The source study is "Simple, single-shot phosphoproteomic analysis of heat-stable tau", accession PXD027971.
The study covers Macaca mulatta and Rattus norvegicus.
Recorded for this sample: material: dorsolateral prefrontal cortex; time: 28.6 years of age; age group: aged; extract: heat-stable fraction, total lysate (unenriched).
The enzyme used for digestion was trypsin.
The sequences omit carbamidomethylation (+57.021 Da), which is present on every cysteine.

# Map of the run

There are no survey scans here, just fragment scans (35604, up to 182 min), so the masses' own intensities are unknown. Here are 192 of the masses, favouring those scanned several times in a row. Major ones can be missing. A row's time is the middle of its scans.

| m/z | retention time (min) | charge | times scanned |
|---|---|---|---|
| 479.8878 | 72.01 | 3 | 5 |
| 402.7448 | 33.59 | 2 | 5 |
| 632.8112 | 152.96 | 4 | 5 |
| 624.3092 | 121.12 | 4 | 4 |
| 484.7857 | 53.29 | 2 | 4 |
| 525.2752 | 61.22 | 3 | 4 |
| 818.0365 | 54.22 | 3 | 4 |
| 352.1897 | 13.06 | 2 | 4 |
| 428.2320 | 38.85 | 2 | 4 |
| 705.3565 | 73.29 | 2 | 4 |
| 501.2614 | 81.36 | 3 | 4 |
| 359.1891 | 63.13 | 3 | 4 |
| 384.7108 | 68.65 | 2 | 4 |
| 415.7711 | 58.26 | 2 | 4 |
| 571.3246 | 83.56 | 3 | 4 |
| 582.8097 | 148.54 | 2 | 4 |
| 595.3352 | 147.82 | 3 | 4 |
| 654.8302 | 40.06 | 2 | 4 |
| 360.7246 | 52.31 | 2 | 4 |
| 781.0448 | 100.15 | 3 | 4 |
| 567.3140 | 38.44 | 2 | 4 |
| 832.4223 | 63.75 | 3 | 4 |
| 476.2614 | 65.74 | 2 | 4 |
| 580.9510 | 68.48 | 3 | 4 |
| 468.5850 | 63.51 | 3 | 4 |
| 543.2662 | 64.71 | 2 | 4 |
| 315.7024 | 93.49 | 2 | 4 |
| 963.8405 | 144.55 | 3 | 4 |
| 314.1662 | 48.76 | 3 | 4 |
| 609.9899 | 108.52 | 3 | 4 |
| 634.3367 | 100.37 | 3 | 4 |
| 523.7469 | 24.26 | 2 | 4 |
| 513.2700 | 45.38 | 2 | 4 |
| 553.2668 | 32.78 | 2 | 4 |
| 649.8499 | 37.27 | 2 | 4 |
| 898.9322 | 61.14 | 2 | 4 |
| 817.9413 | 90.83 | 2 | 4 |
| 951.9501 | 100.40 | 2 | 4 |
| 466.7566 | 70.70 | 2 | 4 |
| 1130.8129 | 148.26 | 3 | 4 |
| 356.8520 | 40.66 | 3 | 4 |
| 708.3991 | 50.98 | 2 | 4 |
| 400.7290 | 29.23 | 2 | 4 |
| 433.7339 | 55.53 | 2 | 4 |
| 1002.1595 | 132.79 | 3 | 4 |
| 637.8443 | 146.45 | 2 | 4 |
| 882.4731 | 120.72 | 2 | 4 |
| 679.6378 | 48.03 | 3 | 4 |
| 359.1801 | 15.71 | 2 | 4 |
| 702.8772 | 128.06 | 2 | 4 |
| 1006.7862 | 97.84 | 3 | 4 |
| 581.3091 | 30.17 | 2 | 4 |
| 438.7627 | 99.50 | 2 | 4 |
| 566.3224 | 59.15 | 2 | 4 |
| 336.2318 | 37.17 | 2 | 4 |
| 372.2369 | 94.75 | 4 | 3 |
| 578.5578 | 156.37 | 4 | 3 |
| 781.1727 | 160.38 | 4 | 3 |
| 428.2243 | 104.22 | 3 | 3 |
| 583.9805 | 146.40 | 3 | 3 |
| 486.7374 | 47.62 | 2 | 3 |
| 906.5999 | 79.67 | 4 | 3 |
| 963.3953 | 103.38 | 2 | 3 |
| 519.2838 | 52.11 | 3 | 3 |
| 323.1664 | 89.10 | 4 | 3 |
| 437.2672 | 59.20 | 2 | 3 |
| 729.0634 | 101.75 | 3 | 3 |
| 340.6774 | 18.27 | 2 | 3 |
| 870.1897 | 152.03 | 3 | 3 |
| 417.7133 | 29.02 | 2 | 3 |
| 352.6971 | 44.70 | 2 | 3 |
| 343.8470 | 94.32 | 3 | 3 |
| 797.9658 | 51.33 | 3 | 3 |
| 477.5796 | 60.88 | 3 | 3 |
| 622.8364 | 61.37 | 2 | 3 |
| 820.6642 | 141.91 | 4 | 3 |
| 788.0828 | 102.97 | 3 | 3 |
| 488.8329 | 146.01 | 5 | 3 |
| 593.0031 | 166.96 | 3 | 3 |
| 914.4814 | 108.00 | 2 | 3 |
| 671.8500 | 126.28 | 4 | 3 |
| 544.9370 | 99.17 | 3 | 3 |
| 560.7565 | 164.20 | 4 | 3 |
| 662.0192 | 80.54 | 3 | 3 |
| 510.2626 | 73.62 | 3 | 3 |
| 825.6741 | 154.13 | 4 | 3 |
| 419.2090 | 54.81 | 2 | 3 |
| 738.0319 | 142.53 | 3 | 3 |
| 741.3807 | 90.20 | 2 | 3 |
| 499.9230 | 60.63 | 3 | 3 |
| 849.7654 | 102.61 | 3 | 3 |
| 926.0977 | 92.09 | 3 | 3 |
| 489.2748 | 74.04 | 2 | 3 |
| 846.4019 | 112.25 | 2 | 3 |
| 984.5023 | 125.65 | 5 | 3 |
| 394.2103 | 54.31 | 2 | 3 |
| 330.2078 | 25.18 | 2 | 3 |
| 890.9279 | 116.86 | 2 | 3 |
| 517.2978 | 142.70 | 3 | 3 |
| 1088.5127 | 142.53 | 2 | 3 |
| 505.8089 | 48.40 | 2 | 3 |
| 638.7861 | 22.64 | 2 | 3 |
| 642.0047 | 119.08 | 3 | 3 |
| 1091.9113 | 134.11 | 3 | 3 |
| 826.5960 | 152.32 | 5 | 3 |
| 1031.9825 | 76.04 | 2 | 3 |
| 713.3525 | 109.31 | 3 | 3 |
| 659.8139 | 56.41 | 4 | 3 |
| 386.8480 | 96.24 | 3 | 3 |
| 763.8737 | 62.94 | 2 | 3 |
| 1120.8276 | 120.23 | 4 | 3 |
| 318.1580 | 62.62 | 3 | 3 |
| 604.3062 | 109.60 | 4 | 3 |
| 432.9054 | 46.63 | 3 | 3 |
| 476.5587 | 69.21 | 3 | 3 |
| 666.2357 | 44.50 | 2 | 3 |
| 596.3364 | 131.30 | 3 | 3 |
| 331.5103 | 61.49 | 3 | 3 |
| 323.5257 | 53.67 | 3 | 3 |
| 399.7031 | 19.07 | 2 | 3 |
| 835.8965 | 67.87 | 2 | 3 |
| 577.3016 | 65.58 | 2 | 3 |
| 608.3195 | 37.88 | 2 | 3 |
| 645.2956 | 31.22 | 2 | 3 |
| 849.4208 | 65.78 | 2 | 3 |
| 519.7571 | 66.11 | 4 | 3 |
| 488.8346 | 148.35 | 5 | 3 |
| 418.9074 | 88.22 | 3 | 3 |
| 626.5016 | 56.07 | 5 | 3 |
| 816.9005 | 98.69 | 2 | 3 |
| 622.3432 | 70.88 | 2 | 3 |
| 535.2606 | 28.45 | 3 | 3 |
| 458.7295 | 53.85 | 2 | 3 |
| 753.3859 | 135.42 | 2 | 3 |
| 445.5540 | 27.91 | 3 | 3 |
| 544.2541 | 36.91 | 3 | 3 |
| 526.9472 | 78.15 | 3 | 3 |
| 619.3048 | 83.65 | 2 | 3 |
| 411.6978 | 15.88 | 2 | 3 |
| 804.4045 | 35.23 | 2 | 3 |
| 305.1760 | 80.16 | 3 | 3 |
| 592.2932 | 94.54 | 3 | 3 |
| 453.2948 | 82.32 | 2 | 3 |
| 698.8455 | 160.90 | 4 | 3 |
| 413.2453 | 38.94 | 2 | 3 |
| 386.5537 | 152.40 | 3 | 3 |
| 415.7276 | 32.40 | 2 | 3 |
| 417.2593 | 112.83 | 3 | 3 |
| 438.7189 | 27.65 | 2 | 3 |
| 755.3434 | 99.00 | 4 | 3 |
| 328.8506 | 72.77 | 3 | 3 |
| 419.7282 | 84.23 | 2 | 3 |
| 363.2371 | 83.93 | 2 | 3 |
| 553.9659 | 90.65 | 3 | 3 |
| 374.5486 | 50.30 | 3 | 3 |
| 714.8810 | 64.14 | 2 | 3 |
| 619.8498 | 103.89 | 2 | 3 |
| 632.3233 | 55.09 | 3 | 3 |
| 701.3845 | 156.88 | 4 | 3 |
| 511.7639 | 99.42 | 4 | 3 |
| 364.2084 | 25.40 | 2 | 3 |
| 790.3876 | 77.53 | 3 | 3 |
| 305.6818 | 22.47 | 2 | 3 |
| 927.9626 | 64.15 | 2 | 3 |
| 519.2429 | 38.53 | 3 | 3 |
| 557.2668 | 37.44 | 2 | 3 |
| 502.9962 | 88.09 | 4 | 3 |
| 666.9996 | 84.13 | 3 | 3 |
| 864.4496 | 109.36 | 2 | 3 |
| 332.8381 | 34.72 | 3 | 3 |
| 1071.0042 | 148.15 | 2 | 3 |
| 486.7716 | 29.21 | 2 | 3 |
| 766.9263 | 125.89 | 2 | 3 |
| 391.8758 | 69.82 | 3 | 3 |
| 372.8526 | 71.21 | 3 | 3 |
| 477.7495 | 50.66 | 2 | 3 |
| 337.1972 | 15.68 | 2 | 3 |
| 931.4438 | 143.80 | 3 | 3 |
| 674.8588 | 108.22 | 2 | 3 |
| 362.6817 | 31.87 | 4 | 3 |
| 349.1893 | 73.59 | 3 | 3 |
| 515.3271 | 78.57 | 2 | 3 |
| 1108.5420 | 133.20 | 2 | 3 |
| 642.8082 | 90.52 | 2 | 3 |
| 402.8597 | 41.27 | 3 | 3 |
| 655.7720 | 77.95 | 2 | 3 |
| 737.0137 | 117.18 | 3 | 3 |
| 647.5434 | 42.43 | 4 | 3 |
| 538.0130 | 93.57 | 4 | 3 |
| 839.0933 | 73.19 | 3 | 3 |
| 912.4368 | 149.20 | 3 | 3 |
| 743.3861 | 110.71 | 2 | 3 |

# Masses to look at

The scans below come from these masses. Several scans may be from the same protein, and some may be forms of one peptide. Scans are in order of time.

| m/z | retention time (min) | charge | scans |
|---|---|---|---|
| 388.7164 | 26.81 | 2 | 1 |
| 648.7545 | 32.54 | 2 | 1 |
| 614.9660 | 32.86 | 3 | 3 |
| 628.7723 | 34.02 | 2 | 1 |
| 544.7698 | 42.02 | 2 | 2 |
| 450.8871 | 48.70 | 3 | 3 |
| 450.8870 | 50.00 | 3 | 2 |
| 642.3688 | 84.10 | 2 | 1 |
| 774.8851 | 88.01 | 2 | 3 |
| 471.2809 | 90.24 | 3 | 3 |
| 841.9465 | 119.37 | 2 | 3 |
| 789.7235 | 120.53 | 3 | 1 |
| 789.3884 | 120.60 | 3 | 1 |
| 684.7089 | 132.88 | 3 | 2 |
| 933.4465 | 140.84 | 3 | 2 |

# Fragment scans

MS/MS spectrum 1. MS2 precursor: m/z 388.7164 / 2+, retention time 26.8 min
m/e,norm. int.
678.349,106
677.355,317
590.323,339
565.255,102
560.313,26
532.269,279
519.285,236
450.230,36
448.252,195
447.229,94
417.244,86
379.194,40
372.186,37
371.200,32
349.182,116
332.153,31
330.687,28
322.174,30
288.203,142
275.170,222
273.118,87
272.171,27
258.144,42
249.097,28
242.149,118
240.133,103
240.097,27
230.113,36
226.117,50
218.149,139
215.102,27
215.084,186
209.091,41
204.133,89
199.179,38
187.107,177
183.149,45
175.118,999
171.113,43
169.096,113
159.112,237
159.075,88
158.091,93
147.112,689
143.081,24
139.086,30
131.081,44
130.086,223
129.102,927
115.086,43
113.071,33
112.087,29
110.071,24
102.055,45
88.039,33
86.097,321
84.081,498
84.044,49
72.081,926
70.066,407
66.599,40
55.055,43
Peaks accounted for: [(72.08, "immonium V"), (112.09, "immonium R-NH3"), (115.09, "internal AA-CO"), (131.08, "internal SA-CO"), (143.08, "internal AA"), (158.09, "y1-NH3"), (159.08, "internal SA"), (159.11, "a2"), (169.10, "b2-H2O"), (171.11, "internal AV"), (175.12, "y1"), (187.11, "b2"), (230.11, "internal SAA"), (240.13, "b3-H2O"), (242.15, "internal AAV"), (258.14, "b3"), (332.15, "y3-NH3"), (349.18, "y3"), (448.25, "y4"), (519.29, "y5"), (590.32, "y6"), (677.36, "y7")]
Candidate: VSAAVSSR
Match probability: 99%
Competing matches: -

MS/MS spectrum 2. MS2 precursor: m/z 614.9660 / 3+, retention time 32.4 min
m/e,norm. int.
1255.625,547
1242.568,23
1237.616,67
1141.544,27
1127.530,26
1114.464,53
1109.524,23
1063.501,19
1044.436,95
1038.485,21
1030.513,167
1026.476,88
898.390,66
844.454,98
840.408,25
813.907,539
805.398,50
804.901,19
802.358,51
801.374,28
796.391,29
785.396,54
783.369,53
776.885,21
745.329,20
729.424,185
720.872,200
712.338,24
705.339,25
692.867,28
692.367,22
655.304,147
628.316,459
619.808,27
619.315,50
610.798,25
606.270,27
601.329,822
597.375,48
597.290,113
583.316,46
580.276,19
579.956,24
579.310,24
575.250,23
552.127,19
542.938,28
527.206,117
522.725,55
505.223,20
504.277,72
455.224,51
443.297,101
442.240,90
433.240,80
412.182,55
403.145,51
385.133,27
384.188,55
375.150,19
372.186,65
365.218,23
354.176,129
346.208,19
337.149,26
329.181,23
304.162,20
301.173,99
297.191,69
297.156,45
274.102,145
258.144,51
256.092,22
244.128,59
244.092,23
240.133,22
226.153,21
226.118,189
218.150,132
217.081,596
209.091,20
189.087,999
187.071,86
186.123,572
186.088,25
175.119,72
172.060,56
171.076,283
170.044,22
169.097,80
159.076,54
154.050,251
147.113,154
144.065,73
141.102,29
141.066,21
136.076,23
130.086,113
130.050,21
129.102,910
Peaks accounted for: [(129.10, "y1-H2O"), (130.09, "y1-NH3"), (141.07, "internal AS-H2O"), (141.10, "internal PA-CO"), (147.11, "y1"), (159.08, "internal AS"), (169.10, "internal PA"), (186.09, "internal QG"), (186.12, "internal GK"), (187.07, "internal EG"), (189.09, "a2"), (217.08, "b2"), (218.15, "y2"), (226.12, "internal PQ"), (226.15, "internal KP"), (244.09, "internal GEG"), (244.13, "y5-NH3^2+"), (256.09, "b3-H2O"), (274.10, "b3"), (297.19, "internal KPA"), (329.18, "y3-NH3"), (346.21, "y3"), (365.22, "y7^2+"), (372.19, "internal GEGK"), (375.15, "a4"), (384.19, "internal PASQ"), (385.13, "b4-H2O"), (403.15, "b4"), (412.18, "internal PQGE"), (433.24, "y4"), (455.22, "internal PASQA"), (504.28, "y5"), (527.21, "internal PQGED"), (542.94, "y16^3+"), (583.32, "y6-H2O"), (601.33, "y6"), (619.32, "y12-H2O^2+"), (619.81, "y12-NH3^2+"), (628.32, "y12^2+"), (655.30, "internal PQGEDK"), (692.37, "y13^2+"), (692.87, "y13^2+ iso1"), (720.87, "y14^2+"), (729.42, "y7"), (776.89, "y15-NH3^2+"), (785.40, "y15^2+"), (804.90, "y16-H2O^2+"), (805.40, "y16-NH3^2+"), (813.91, "y16^2+"), (844.45, "y8"), (1030.51, "y10"), (1114.46, "b11"), (1141.54, "y11-NH3"), (1237.62, "y12-H2O"), (1242.57, "b12"), (1255.63, "y12")]
Candidate: SEGEGKPQGEDKPASQAK
Match probability: 99%
Competing matches: -

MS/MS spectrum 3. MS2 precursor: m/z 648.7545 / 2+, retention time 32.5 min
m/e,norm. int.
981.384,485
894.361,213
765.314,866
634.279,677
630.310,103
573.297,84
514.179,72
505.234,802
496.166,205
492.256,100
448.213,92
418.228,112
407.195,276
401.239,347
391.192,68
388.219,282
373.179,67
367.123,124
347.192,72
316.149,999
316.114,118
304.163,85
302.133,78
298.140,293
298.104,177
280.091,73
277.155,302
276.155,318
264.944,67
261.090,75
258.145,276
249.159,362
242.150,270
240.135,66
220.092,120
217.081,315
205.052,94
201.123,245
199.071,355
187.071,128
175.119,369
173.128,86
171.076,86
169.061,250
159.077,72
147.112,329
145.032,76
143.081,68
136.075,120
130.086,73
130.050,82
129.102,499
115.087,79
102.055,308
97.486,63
Peaks accounted for: [(102.06, "a1"), (159.08, "a2"), (169.06, "b2-H2O"), (175.12, "y1"), (187.07, "b2"), (298.10, "b3-H2O"), (304.16, "y2"), (316.11, "b3"), (373.18, "y3-H2O"), (391.19, "y3"), (448.21, "y4"), (505.23, "y5"), (514.18, "b5-H2O"), (634.28, "y6"), (765.31, "y7"), (894.36, "y8"), (981.38, "y9")]
Candidate: EGESEMEGGSER
Match probability: 99%
Competing matches: -

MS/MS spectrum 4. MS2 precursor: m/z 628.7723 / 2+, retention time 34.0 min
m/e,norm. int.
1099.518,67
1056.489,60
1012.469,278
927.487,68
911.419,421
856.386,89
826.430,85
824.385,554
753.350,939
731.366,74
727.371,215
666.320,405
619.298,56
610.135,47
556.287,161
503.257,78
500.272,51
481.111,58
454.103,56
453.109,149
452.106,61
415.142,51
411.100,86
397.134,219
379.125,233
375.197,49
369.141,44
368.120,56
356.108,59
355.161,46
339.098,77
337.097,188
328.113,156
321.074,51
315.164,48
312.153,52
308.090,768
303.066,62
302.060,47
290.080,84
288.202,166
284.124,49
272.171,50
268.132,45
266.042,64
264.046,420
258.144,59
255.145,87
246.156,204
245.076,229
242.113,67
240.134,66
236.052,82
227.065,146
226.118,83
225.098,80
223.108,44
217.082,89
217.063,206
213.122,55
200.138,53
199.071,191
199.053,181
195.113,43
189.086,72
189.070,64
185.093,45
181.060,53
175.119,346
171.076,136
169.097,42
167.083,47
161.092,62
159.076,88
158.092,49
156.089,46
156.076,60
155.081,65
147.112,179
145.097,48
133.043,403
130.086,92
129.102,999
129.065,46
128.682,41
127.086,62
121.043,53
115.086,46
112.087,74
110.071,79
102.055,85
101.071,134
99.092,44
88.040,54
Peaks accounted for: [(88.04, "immonium D"), (101.07, "immonium Q"), (102.06, "a1"), (112.09, "immonium R-NH3"), (158.09, "y1-NH3"), (175.12, "y1"), (217.08, "a2"), (227.07, "b2-H2O"), (245.08, "b2"), (246.16, "y2"), (328.11, "b3-H2O"), (375.20, "y3"), (415.14, "b4-H2O"), (503.26, "y4"), (666.32, "y5"), (753.35, "y6"), (824.39, "y7"), (911.42, "y8"), (1012.47, "y9")]
Candidate: EDTSASYQEAR
Match probability: 99%
Competing matches: -

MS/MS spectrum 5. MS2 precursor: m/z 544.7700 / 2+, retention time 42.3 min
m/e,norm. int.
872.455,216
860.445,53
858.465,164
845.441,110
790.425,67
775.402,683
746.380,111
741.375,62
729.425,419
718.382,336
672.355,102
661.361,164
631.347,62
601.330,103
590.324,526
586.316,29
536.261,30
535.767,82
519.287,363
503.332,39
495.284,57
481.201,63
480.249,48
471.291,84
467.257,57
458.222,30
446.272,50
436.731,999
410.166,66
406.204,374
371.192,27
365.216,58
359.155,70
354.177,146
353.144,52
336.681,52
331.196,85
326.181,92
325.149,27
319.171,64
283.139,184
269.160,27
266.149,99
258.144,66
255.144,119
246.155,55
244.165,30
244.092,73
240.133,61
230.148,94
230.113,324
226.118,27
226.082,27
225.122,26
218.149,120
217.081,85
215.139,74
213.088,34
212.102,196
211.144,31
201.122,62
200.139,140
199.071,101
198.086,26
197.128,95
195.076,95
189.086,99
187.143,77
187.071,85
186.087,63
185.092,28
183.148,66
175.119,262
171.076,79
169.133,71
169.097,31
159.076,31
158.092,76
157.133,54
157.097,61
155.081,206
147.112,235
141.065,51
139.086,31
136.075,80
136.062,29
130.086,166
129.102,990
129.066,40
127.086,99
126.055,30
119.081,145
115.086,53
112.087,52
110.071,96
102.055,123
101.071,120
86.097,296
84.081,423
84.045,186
Peaks accounted for: [(84.05, "immonium E-H2O"), (86.10, "immonium L/I"), (102.06, "a1"), (112.09, "immonium R-NH3"), (158.09, "y1-NH3"), (175.12, "y1"), (186.09, "internal GGA"), (189.09, "a2"), (199.07, "b2-H2O"), (212.10, "internal PGG"), (217.08, "b2"), (283.14, "internal PGGA"), (319.17, "y3"), (353.14, "b4-H2O"), (354.18, "internal PGGAA"), (406.20, "y4"), (410.17, "b5-H2O"), (436.73, "y10^2+"), (467.26, "internal PGGAAL"), (480.25, "y11^2+"), (481.20, "b6-H2O"), (519.29, "y5"), (535.77, "precursor-H2O^2+"), (536.26, "precursor-NH3^2+"), (590.32, "y6"), (661.36, "y7"), (718.38, "y8"), (775.40, "y9"), (872.46, "y10")]
Candidate: ESPGGAALSSGR
Match probability: 99%
Competing matches: -
Another precursor seems to contribute: QDVDNASLAR/2 at m/z 544.77, with b2 244.09, y2 246.16, y4 446.27, y6 631.35, y7 746.38, y8 845.44

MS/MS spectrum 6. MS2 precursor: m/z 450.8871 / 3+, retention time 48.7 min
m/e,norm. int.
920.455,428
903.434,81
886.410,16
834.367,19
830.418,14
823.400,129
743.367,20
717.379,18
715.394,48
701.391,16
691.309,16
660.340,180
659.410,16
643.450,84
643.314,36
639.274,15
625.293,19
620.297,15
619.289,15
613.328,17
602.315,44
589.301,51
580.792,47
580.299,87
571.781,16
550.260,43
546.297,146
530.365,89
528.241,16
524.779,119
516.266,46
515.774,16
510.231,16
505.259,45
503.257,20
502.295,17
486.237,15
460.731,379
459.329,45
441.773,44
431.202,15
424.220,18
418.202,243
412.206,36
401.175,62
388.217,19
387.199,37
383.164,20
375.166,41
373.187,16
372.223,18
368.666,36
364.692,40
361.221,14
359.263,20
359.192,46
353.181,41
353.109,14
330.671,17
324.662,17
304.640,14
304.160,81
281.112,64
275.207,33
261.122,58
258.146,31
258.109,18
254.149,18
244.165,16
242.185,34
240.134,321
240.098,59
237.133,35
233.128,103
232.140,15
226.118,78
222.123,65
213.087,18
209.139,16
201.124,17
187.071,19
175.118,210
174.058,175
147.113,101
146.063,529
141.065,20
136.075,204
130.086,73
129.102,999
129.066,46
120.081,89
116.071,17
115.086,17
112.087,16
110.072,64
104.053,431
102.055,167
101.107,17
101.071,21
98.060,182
Peaks accounted for: [(101.11, "immonium K"), (102.06, "immonium E"), (104.05, "immonium M"), (112.09, "immonium R-NH3"), (136.08, "immonium Y"), (146.06, "a1"), (174.06, "b1"), (175.12, "y1"), (233.13, "internal PY-CO"), (240.13, "internal EK-H2O"), (258.15, "internal EK"), (261.12, "internal PY"), (304.16, "y2"), (330.67, "y5^2+"), (375.17, "internal PYN"), (401.18, "y3-NH3"), (412.21, "y6^2+"), (418.20, "y3"), (460.73, "y7^2+"), (503.26, "internal KPYN"), (510.23, "b4-H2O"), (515.77, "y8-H2O^2+"), (516.27, "y8-NH3^2+"), (524.78, "y8^2+"), (528.24, "b4"), (546.30, "y4"), (580.30, "y9-H2O^2+"), (580.79, "y9-NH3^2+"), (589.30, "y9^2+"), (643.31, "y5-NH3"), (660.34, "y5"), (691.31, "b5"), (823.40, "y6"), (903.43, "y7-NH3"), (920.46, "y7")]
Candidate: (+42.01)-MEKPYNKNER
Match probability: 99%
Competing matches: -

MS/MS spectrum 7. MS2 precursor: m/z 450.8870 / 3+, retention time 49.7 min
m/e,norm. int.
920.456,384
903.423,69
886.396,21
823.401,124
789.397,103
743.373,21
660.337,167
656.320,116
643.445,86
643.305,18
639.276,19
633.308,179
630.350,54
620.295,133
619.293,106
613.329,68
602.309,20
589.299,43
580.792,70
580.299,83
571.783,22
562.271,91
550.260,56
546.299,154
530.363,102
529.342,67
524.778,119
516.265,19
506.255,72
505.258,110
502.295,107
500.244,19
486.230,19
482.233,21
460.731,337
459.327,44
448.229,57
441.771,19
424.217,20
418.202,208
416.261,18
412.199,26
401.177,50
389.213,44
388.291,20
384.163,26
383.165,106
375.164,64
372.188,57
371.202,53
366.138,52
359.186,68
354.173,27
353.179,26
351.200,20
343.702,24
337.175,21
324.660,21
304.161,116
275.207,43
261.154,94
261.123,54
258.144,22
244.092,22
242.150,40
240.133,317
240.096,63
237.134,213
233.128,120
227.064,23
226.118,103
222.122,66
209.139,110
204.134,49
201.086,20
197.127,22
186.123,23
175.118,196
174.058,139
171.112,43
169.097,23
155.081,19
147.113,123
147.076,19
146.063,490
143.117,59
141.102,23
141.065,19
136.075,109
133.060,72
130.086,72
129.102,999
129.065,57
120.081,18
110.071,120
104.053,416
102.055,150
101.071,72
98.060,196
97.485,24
Same precursor as scan 6. The peaks in common include scan 6's y3, y4, y5, y6, y7, y7^2+, y8^2+ and y9^2+.
Peaks accounted for: [(102.06, "immonium E"), (104.05, "immonium M"), (136.08, "immonium Y"), (146.06, "a1"), (174.06, "b1"), (175.12, "y1"), (304.16, "y2"), (354.17, "internal KNE-H2O"), (372.19, "internal KNE"), (375.16, "internal PYN"), (401.18, "y3-NH3"), (418.20, "y3"), (460.73, "y7^2+"), (486.23, "internal NKNE"), (516.27, "y8-NH3^2+"), (524.78, "y8^2+"), (546.30, "y4"), (580.30, "y9-H2O^2+"), (580.79, "y9-NH3^2+"), (589.30, "y9^2+"), (660.34, "y5"), (823.40, "y6"), (903.42, "y7-NH3"), (920.46, "y7")]
Candidate: (+42.01)-MEKPYNKNER
Match probability: 99%
Competing matches: -
Another precursor seems to contribute: HVPGGGNVQIQNK/3 at m/z 449.91, with y1 147.11, b2 237.13, y2 261.15, y3 389.21, b5 448.23, y4 502.30, b7 619.29, y5 630.35

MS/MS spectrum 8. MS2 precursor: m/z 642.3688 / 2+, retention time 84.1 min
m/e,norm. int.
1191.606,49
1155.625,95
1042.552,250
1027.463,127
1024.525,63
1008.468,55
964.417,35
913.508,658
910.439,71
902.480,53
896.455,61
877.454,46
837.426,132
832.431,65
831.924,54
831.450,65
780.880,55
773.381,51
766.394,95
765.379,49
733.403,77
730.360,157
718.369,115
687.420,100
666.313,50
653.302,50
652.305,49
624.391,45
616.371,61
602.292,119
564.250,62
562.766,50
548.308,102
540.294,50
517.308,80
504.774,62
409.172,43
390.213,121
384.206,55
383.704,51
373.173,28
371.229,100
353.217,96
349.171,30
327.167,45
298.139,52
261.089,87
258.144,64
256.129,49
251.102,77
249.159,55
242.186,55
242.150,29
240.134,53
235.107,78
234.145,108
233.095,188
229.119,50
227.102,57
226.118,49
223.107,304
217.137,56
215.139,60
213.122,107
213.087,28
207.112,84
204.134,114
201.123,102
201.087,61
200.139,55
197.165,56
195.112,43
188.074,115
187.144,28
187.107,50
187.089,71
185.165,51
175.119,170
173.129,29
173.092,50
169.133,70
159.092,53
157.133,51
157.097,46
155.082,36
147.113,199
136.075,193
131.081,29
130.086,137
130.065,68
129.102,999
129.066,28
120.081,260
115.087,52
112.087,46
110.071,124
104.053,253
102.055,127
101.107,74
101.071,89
Peaks accounted for: [(101.07, "immonium Q"), (101.11, "a1"), (102.06, "immonium E"), (112.09, "immonium R-NH3"), (175.12, "y1"), (242.19, "b2"), (353.22, "b3-H2O"), (371.23, "b3"), (517.31, "y4"), (616.37, "y5"), (687.42, "y6"), (913.51, "y8"), (1024.53, "y9-H2O"), (1042.55, "y9"), (1155.63, "y10")]
Candidate: KIEPEAVLQTR
Match probability: 99%
Competing matches: -

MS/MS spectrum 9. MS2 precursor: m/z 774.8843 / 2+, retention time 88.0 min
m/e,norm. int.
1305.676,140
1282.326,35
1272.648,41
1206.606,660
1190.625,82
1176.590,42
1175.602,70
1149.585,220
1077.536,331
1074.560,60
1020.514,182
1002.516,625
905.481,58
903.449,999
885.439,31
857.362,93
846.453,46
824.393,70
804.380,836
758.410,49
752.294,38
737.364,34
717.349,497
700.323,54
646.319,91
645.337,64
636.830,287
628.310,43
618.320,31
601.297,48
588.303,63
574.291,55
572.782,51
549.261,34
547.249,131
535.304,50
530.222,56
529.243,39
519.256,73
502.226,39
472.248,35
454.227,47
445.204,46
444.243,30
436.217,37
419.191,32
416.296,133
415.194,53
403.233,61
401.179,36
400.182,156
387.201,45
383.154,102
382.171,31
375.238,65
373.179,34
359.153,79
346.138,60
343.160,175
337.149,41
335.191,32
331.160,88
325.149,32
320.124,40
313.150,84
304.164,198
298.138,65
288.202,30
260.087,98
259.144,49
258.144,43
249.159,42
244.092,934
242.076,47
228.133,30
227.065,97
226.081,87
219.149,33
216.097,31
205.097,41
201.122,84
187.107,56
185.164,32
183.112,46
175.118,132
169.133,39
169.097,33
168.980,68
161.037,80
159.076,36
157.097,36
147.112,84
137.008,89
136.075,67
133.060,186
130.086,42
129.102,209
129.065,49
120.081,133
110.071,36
Peaks accounted for: [(120.08, "immonium F"), (129.10, "internal VG-CO"), (157.10, "internal VG"), (159.08, "internal TG"), (169.10, "internal PA"), (175.12, "y1"), (187.11, "internal VS"), (205.10, "internal GF"), (216.10, "a2"), (226.08, "b2-H2O"), (227.07, "b2-NH3"), (228.13, "internal QV"), (244.09, "b2"), (304.16, "y2"), (325.15, "b3-H2O"), (343.16, "b3"), (373.18, "y3-H2O"), (382.17, "b4-H2O"), (383.15, "b4-NH3"), (400.18, "b4"), (403.23, "internal VGFV"), (519.26, "a5"), (529.24, "b5-H2O"), (530.22, "b5-NH3"), (547.25, "b5"), (549.26, "y5"), (618.32, "a6"), (628.31, "b6-H2O"), (646.32, "b6"), (700.32, "y7-NH3"), (717.35, "y7"), (804.38, "y8"), (885.44, "y9-H2O"), (903.45, "y9"), (1002.52, "y10"), (1149.59, "y11"), (1206.61, "y12"), (1305.68, "y13")]
Candidate: DQVGFVVSPATGSER
Match probability: 99%
Competing matches: -
Another precursor seems to contribute: ADTGEGDFLAEGGGVR/2 at m/z 775.86, with y6 574.29, y8 758.41, y9 905.48, y10 1020.51

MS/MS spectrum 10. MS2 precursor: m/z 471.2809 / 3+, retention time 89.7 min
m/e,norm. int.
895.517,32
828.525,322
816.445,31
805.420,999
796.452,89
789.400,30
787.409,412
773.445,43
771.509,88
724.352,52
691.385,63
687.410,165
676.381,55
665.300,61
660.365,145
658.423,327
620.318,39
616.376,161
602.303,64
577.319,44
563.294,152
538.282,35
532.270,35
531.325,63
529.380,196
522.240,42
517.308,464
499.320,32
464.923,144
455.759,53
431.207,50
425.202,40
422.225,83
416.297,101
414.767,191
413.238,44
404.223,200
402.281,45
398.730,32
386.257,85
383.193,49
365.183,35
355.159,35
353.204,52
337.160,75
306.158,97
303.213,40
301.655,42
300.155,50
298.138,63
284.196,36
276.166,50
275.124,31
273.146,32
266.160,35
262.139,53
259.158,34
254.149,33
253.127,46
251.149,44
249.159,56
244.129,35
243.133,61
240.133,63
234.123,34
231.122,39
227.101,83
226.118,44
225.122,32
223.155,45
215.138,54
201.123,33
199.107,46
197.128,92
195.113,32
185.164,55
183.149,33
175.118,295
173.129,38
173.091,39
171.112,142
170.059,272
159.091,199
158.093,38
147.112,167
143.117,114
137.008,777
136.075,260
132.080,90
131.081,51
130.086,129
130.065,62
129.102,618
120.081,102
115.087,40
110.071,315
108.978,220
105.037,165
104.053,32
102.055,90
Against scan 8, the neutral mass is about 128.10 Da heavier. Recurring here: scan 8's y1, y4, y5 and y6. Shifted by that mass: scan 8's b3 to 499.32 (b4 here).
Peaks accounted for: [(102.06, "immonium E"), (129.10, "b2^2+"), (158.09, "y1-NH3"), (175.12, "y1"), (259.16, "y4^2+"), (276.17, "y2"), (398.73, "b7^2+"), (404.22, "y3"), (499.32, "b4"), (517.31, "y4"), (616.38, "y5"), (687.41, "y6"), (796.45, "b7"), (816.45, "y7"), (895.52, "b8")]
Candidate: KKIEPEAVLQTR
Match probability: 99%
Competing matches: -

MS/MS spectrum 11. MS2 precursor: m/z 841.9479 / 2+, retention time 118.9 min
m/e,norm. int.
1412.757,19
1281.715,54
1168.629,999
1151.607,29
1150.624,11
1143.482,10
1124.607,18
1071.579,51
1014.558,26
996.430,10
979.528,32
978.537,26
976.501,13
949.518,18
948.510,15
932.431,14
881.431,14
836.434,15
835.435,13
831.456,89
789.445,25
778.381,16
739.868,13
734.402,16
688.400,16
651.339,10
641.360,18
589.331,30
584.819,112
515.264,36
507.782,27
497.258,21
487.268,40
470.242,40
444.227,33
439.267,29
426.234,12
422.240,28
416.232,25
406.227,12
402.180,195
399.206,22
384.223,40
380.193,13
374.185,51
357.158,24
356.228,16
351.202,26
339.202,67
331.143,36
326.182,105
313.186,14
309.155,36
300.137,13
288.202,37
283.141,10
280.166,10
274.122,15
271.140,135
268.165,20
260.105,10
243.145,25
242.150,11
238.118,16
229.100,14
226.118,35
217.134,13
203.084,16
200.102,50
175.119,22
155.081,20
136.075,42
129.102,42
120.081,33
Peaks accounted for: [(155.08, "internal PG"), (175.12, "y1"), (200.10, "b3"), (203.08, "internal AM"), (226.12, "internal PQ"), (243.15, "a4"), (268.17, "internal IPG"), (271.14, "b4"), (274.12, "internal AAM"), (283.14, "internal GPQ"), (288.20, "y2"), (374.19, "a5"), (380.19, "internal PGPQ"), (399.21, "internal MIPG"), (402.18, "b5"), (426.23, "internal PQTV"), (487.27, "a6"), (497.26, "b6-H2O"), (507.78, "y9^2+"), (515.26, "b6"), (584.82, "y11^2+"), (589.33, "y5"), (641.36, "y12^2+"), (688.40, "y6"), (789.45, "y7"), (1014.56, "y9"), (1071.58, "y10"), (1150.62, "y11-H2O"), (1151.61, "y11-NH3"), (1168.63, "y11"), (1281.72, "y12"), (1412.76, "y13")]
Candidate: GAAAMIPGPQTVATEIR
Match probability: 99%
Competing matches: -
Another precursor seems to contribute: KTPQGPPEIYSDTQFPSLQSTAK/3 at m/z 840.76, with y4 406.23, y7 734.40, y8 831.46, b8 835.44, b9 948.51

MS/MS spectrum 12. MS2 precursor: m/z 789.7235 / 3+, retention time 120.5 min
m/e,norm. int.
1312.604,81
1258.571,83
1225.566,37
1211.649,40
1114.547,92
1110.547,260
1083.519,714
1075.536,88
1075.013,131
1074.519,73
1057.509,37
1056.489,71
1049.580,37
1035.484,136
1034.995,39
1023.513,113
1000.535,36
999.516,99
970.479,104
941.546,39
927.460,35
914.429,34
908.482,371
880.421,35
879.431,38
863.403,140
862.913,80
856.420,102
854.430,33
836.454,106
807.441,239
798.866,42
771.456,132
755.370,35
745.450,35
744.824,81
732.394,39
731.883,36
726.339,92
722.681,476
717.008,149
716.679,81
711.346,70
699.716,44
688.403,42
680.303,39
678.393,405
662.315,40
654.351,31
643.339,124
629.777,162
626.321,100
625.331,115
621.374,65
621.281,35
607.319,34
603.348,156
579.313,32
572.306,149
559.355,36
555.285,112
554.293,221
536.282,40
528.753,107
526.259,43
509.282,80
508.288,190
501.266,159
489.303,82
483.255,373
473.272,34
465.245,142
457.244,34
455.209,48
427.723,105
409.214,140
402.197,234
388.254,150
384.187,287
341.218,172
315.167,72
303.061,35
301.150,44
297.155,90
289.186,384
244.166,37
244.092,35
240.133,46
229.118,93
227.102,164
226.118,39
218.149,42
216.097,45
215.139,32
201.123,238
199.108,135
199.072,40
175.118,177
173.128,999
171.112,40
Peaks accounted for: [(173.13, "a2"), (175.12, "y1"), (201.12, "b2"), (409.21, "y3"), (508.29, "y4"), (621.37, "y5"), (678.39, "y6"), (722.68, "y19^3+"), (726.34, "internal PELDRD"), (807.44, "y7"), (856.42, "y15^2+"), (908.48, "y8"), (970.48, "y17^2+"), (1023.51, "y9"), (1035.00, "y18^2+"), (1074.52, "y19-H2O^2+"), (1075.01, "y19-NH3^2+"), (1083.52, "y19^2+"), (1110.55, "y10"), (1225.57, "y11"), (1312.60, "y12")]
Candidate: SLPELDRDKSDSDTEGLVFSR isolated at M+1
Match probability: 99%
Competing matches: -

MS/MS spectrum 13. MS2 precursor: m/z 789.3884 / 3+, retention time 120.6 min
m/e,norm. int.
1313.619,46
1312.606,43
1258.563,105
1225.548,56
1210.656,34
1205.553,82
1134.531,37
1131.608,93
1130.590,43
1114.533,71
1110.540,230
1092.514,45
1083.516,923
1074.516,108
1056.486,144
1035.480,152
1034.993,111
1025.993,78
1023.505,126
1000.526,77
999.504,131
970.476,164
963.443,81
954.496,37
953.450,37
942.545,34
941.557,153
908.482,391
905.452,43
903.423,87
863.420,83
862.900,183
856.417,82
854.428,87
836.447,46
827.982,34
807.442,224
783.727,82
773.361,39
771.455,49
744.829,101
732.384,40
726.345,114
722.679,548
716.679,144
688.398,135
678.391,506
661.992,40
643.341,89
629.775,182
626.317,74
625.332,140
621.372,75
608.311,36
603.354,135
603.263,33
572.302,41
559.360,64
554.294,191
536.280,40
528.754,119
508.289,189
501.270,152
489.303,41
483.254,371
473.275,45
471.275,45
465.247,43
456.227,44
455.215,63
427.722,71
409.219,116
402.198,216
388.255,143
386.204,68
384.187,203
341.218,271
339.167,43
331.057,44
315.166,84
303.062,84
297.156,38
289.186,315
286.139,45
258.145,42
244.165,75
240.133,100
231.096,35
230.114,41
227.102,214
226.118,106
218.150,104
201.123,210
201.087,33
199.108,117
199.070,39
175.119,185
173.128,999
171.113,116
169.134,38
Peaks accounted for: [(171.11, "internal GL"), (173.13, "a2"), (175.12, "y1"), (199.11, "internal PE-CO"), (201.12, "b2"), (227.10, "internal PE"), (231.10, "internal TE"), (409.22, "y3"), (455.22, "b8-NH3^2+"), (508.29, "y4"), (603.35, "y5-H2O"), (621.37, "y5"), (678.39, "y6"), (722.68, "y19^3+"), (726.35, "internal PELDRD"), (807.44, "y7"), (856.42, "y15^2+"), (908.48, "y8"), (970.48, "y17^2+"), (1023.51, "y9"), (1025.99, "y18-H2O^2+"), (1034.99, "y18^2+"), (1074.52, "y19-H2O^2+"), (1083.52, "y19^2+"), (1110.54, "y10"), (1312.61, "y12"), (1313.62, "y12 iso1")]
Candidate: SLPELDRDKSDSDTEGLVFSR
Match probability: 99%
Competing matches: -

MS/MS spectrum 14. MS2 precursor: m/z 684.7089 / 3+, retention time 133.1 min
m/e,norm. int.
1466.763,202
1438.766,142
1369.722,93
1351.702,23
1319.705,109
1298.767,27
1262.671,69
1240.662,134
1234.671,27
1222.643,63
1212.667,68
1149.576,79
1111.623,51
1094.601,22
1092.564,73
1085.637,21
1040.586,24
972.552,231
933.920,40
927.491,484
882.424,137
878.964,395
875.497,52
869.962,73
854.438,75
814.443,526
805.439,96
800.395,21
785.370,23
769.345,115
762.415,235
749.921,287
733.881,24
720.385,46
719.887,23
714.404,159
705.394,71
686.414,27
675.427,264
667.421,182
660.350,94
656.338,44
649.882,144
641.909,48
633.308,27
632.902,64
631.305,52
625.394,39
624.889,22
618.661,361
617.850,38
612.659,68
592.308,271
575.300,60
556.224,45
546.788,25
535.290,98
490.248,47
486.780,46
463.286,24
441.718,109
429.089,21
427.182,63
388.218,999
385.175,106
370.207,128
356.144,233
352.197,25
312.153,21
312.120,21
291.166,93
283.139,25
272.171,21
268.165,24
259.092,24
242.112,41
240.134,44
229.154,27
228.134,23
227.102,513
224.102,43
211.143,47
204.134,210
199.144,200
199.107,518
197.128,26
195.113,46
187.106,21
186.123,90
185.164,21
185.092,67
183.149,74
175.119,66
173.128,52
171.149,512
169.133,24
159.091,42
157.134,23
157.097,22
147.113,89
Peaks accounted for: [(147.11, "y1"), (157.10, "internal PS-CO"), (169.13, "internal VP-CO"), (171.15, "a2"), (183.15, "internal IP-CO"), (185.09, "internal PS"), (186.12, "y2-H2O"), (187.11, "y2-NH3"), (197.13, "internal VP"), (199.11, "internal PE-CO"), (199.14, "b2"), (204.13, "y2"), (211.14, "internal IP"), (224.10, "internal PSG-H2O"), (227.10, "internal PE"), (228.13, "internal GLG"), (242.11, "internal PSG"), (259.09, "internal EE"), (268.17, "internal PLG"), (291.17, "y3"), (356.14, "internal PEE"), (370.21, "y4-H2O"), (388.22, "y4"), (427.18, "internal PEEA"), (486.78, "y10^2+"), (535.29, "y5"), (556.22, "internal PEEAE"), (592.31, "y6"), (618.66, "y18^3+"), (649.88, "y13^2+"), (705.39, "y7"), (714.40, "y14^2+"), (749.92, "y15^2+"), (762.42, "y8"), (805.44, "y16-H2O^2+"), (814.44, "y16^2+"), (869.96, "y17-H2O^2+"), (875.50, "y9"), (878.96, "y17^2+"), (927.49, "y18^2+"), (972.55, "y10"), (1085.64, "y11"), (1298.77, "y13")]
Candidate: VVPEEAEGRIPLGLGFPSGK
Match probability: 99%
Competing matches: -

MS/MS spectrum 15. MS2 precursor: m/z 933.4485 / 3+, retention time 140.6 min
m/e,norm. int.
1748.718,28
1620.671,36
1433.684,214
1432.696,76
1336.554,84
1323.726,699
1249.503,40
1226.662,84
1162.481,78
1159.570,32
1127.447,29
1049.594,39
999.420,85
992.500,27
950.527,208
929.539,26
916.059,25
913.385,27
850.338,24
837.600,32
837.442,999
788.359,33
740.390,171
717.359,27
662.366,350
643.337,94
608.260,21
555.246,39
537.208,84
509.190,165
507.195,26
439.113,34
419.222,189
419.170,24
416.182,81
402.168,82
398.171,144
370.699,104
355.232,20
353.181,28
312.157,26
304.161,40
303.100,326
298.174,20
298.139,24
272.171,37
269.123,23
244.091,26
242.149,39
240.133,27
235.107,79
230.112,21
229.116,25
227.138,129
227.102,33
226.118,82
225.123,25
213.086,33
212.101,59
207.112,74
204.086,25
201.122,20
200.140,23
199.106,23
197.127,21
Peaks accounted for: [(207.11, "a2"), (235.11, "b2"), (304.16, "y2"), (370.70, "y6^2+"), (398.17, "b3"), (419.22, "y7^2+"), (643.34, "y5"), (740.39, "y6"), (788.36, "b6"), (837.44, "y7"), (950.53, "y8"), (1049.59, "y9"), (1620.67, "b13"), (1748.72, "b14")]
Candidate: SFYLNYEEKDSEDQVLPPPLEER isolated at M+1
Match probability: 90%
Competing matches: -

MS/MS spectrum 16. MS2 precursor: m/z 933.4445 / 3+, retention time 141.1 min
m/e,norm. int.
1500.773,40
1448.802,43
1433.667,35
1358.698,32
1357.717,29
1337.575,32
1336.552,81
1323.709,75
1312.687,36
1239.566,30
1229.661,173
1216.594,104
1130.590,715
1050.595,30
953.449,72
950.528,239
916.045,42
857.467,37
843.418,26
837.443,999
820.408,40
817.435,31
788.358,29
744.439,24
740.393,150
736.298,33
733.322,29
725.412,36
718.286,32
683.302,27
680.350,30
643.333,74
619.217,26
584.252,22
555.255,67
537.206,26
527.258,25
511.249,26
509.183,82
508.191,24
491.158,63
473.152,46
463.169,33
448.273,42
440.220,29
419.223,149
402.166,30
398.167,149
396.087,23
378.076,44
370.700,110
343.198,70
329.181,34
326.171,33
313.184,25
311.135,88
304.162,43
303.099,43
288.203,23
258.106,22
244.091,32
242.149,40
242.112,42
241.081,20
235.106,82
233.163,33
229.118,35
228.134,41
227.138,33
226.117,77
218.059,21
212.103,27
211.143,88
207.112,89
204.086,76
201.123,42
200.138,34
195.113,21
Peaks accounted for: [(207.11, "a2"), (235.11, "b2"), (304.16, "y2"), (370.70, "y6^2+"), (398.17, "b3"), (419.22, "y7^2+"), (511.25, "b4"), (643.33, "y5"), (740.39, "y6"), (788.36, "b6"), (820.41, "y7-NH3"), (837.44, "y7"), (950.53, "y8")]
Candidate: SFYLNYEEKDSEDQVLPPPLEER isolated at M+1
Match probability: 85%
Competing matches: anything else [15%]

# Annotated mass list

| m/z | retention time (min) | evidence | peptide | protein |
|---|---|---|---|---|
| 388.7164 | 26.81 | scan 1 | VSAAVSSR | EPB41L1 |
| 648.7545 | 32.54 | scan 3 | EGESEMEGGSER | TCEAL4 |
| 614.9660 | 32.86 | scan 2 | SEGEGKPQGEDKPASQAK | TCEAL6 |
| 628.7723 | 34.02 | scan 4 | EDTSASYQEAR | EPB41L1 |
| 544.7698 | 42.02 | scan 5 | ESPGGAALSSGR | EPB41L1 |
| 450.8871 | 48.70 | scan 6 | (+42.01)-MEKPYNKNER | TCEAL6 |
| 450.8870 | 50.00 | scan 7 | (+42.01)-MEKPYNKNER | TCEAL6 |
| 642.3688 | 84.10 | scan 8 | KIEPEAVLQTR | EPB41L1 |
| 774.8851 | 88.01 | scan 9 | DQVGFVVSPATGSER | EPB41L1 |
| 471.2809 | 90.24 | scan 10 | KKIEPEAVLQTR | EPB41L1 |
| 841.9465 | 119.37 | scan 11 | GAAAMIPGPQTVATEIR | EPB41L1 |
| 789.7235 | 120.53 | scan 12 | SLPELDRDKSDSDTEGLVFSR isolated at M+1 | EPB41L1 |
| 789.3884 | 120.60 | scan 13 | SLPELDRDKSDSDTEGLVFSR | EPB41L1 |
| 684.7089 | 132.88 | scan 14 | VVPEEAEGRIPLGLGFPSGK | EPB41L1 |
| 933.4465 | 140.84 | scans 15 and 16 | SFYLNYEEKDSEDQVLPPPLEER isolated at M+1 | EPB41L1 |

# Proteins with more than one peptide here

- Scans 1, 4, 5, 8, 9, 10, 11, 12, 13, 14, 15 and 16: 10 peptides of Erythrocyte membrane protein band 4.1 like 1 (EPB41L1, F6UAX5). These scans cover residues 687-698, 798-820, 843-850, 1054-1068, 1080-1099, 1202-1212, 1354-1374, 1424-1435 and 1479-1495 of its 1595 residues.
- Scans 2, 6 and 7: 2 peptides of Transcription elongation factor A like 6 (TCEAL6, F6V1R2). These scans cover residues 1-10 and 72-89 of its 200 residues.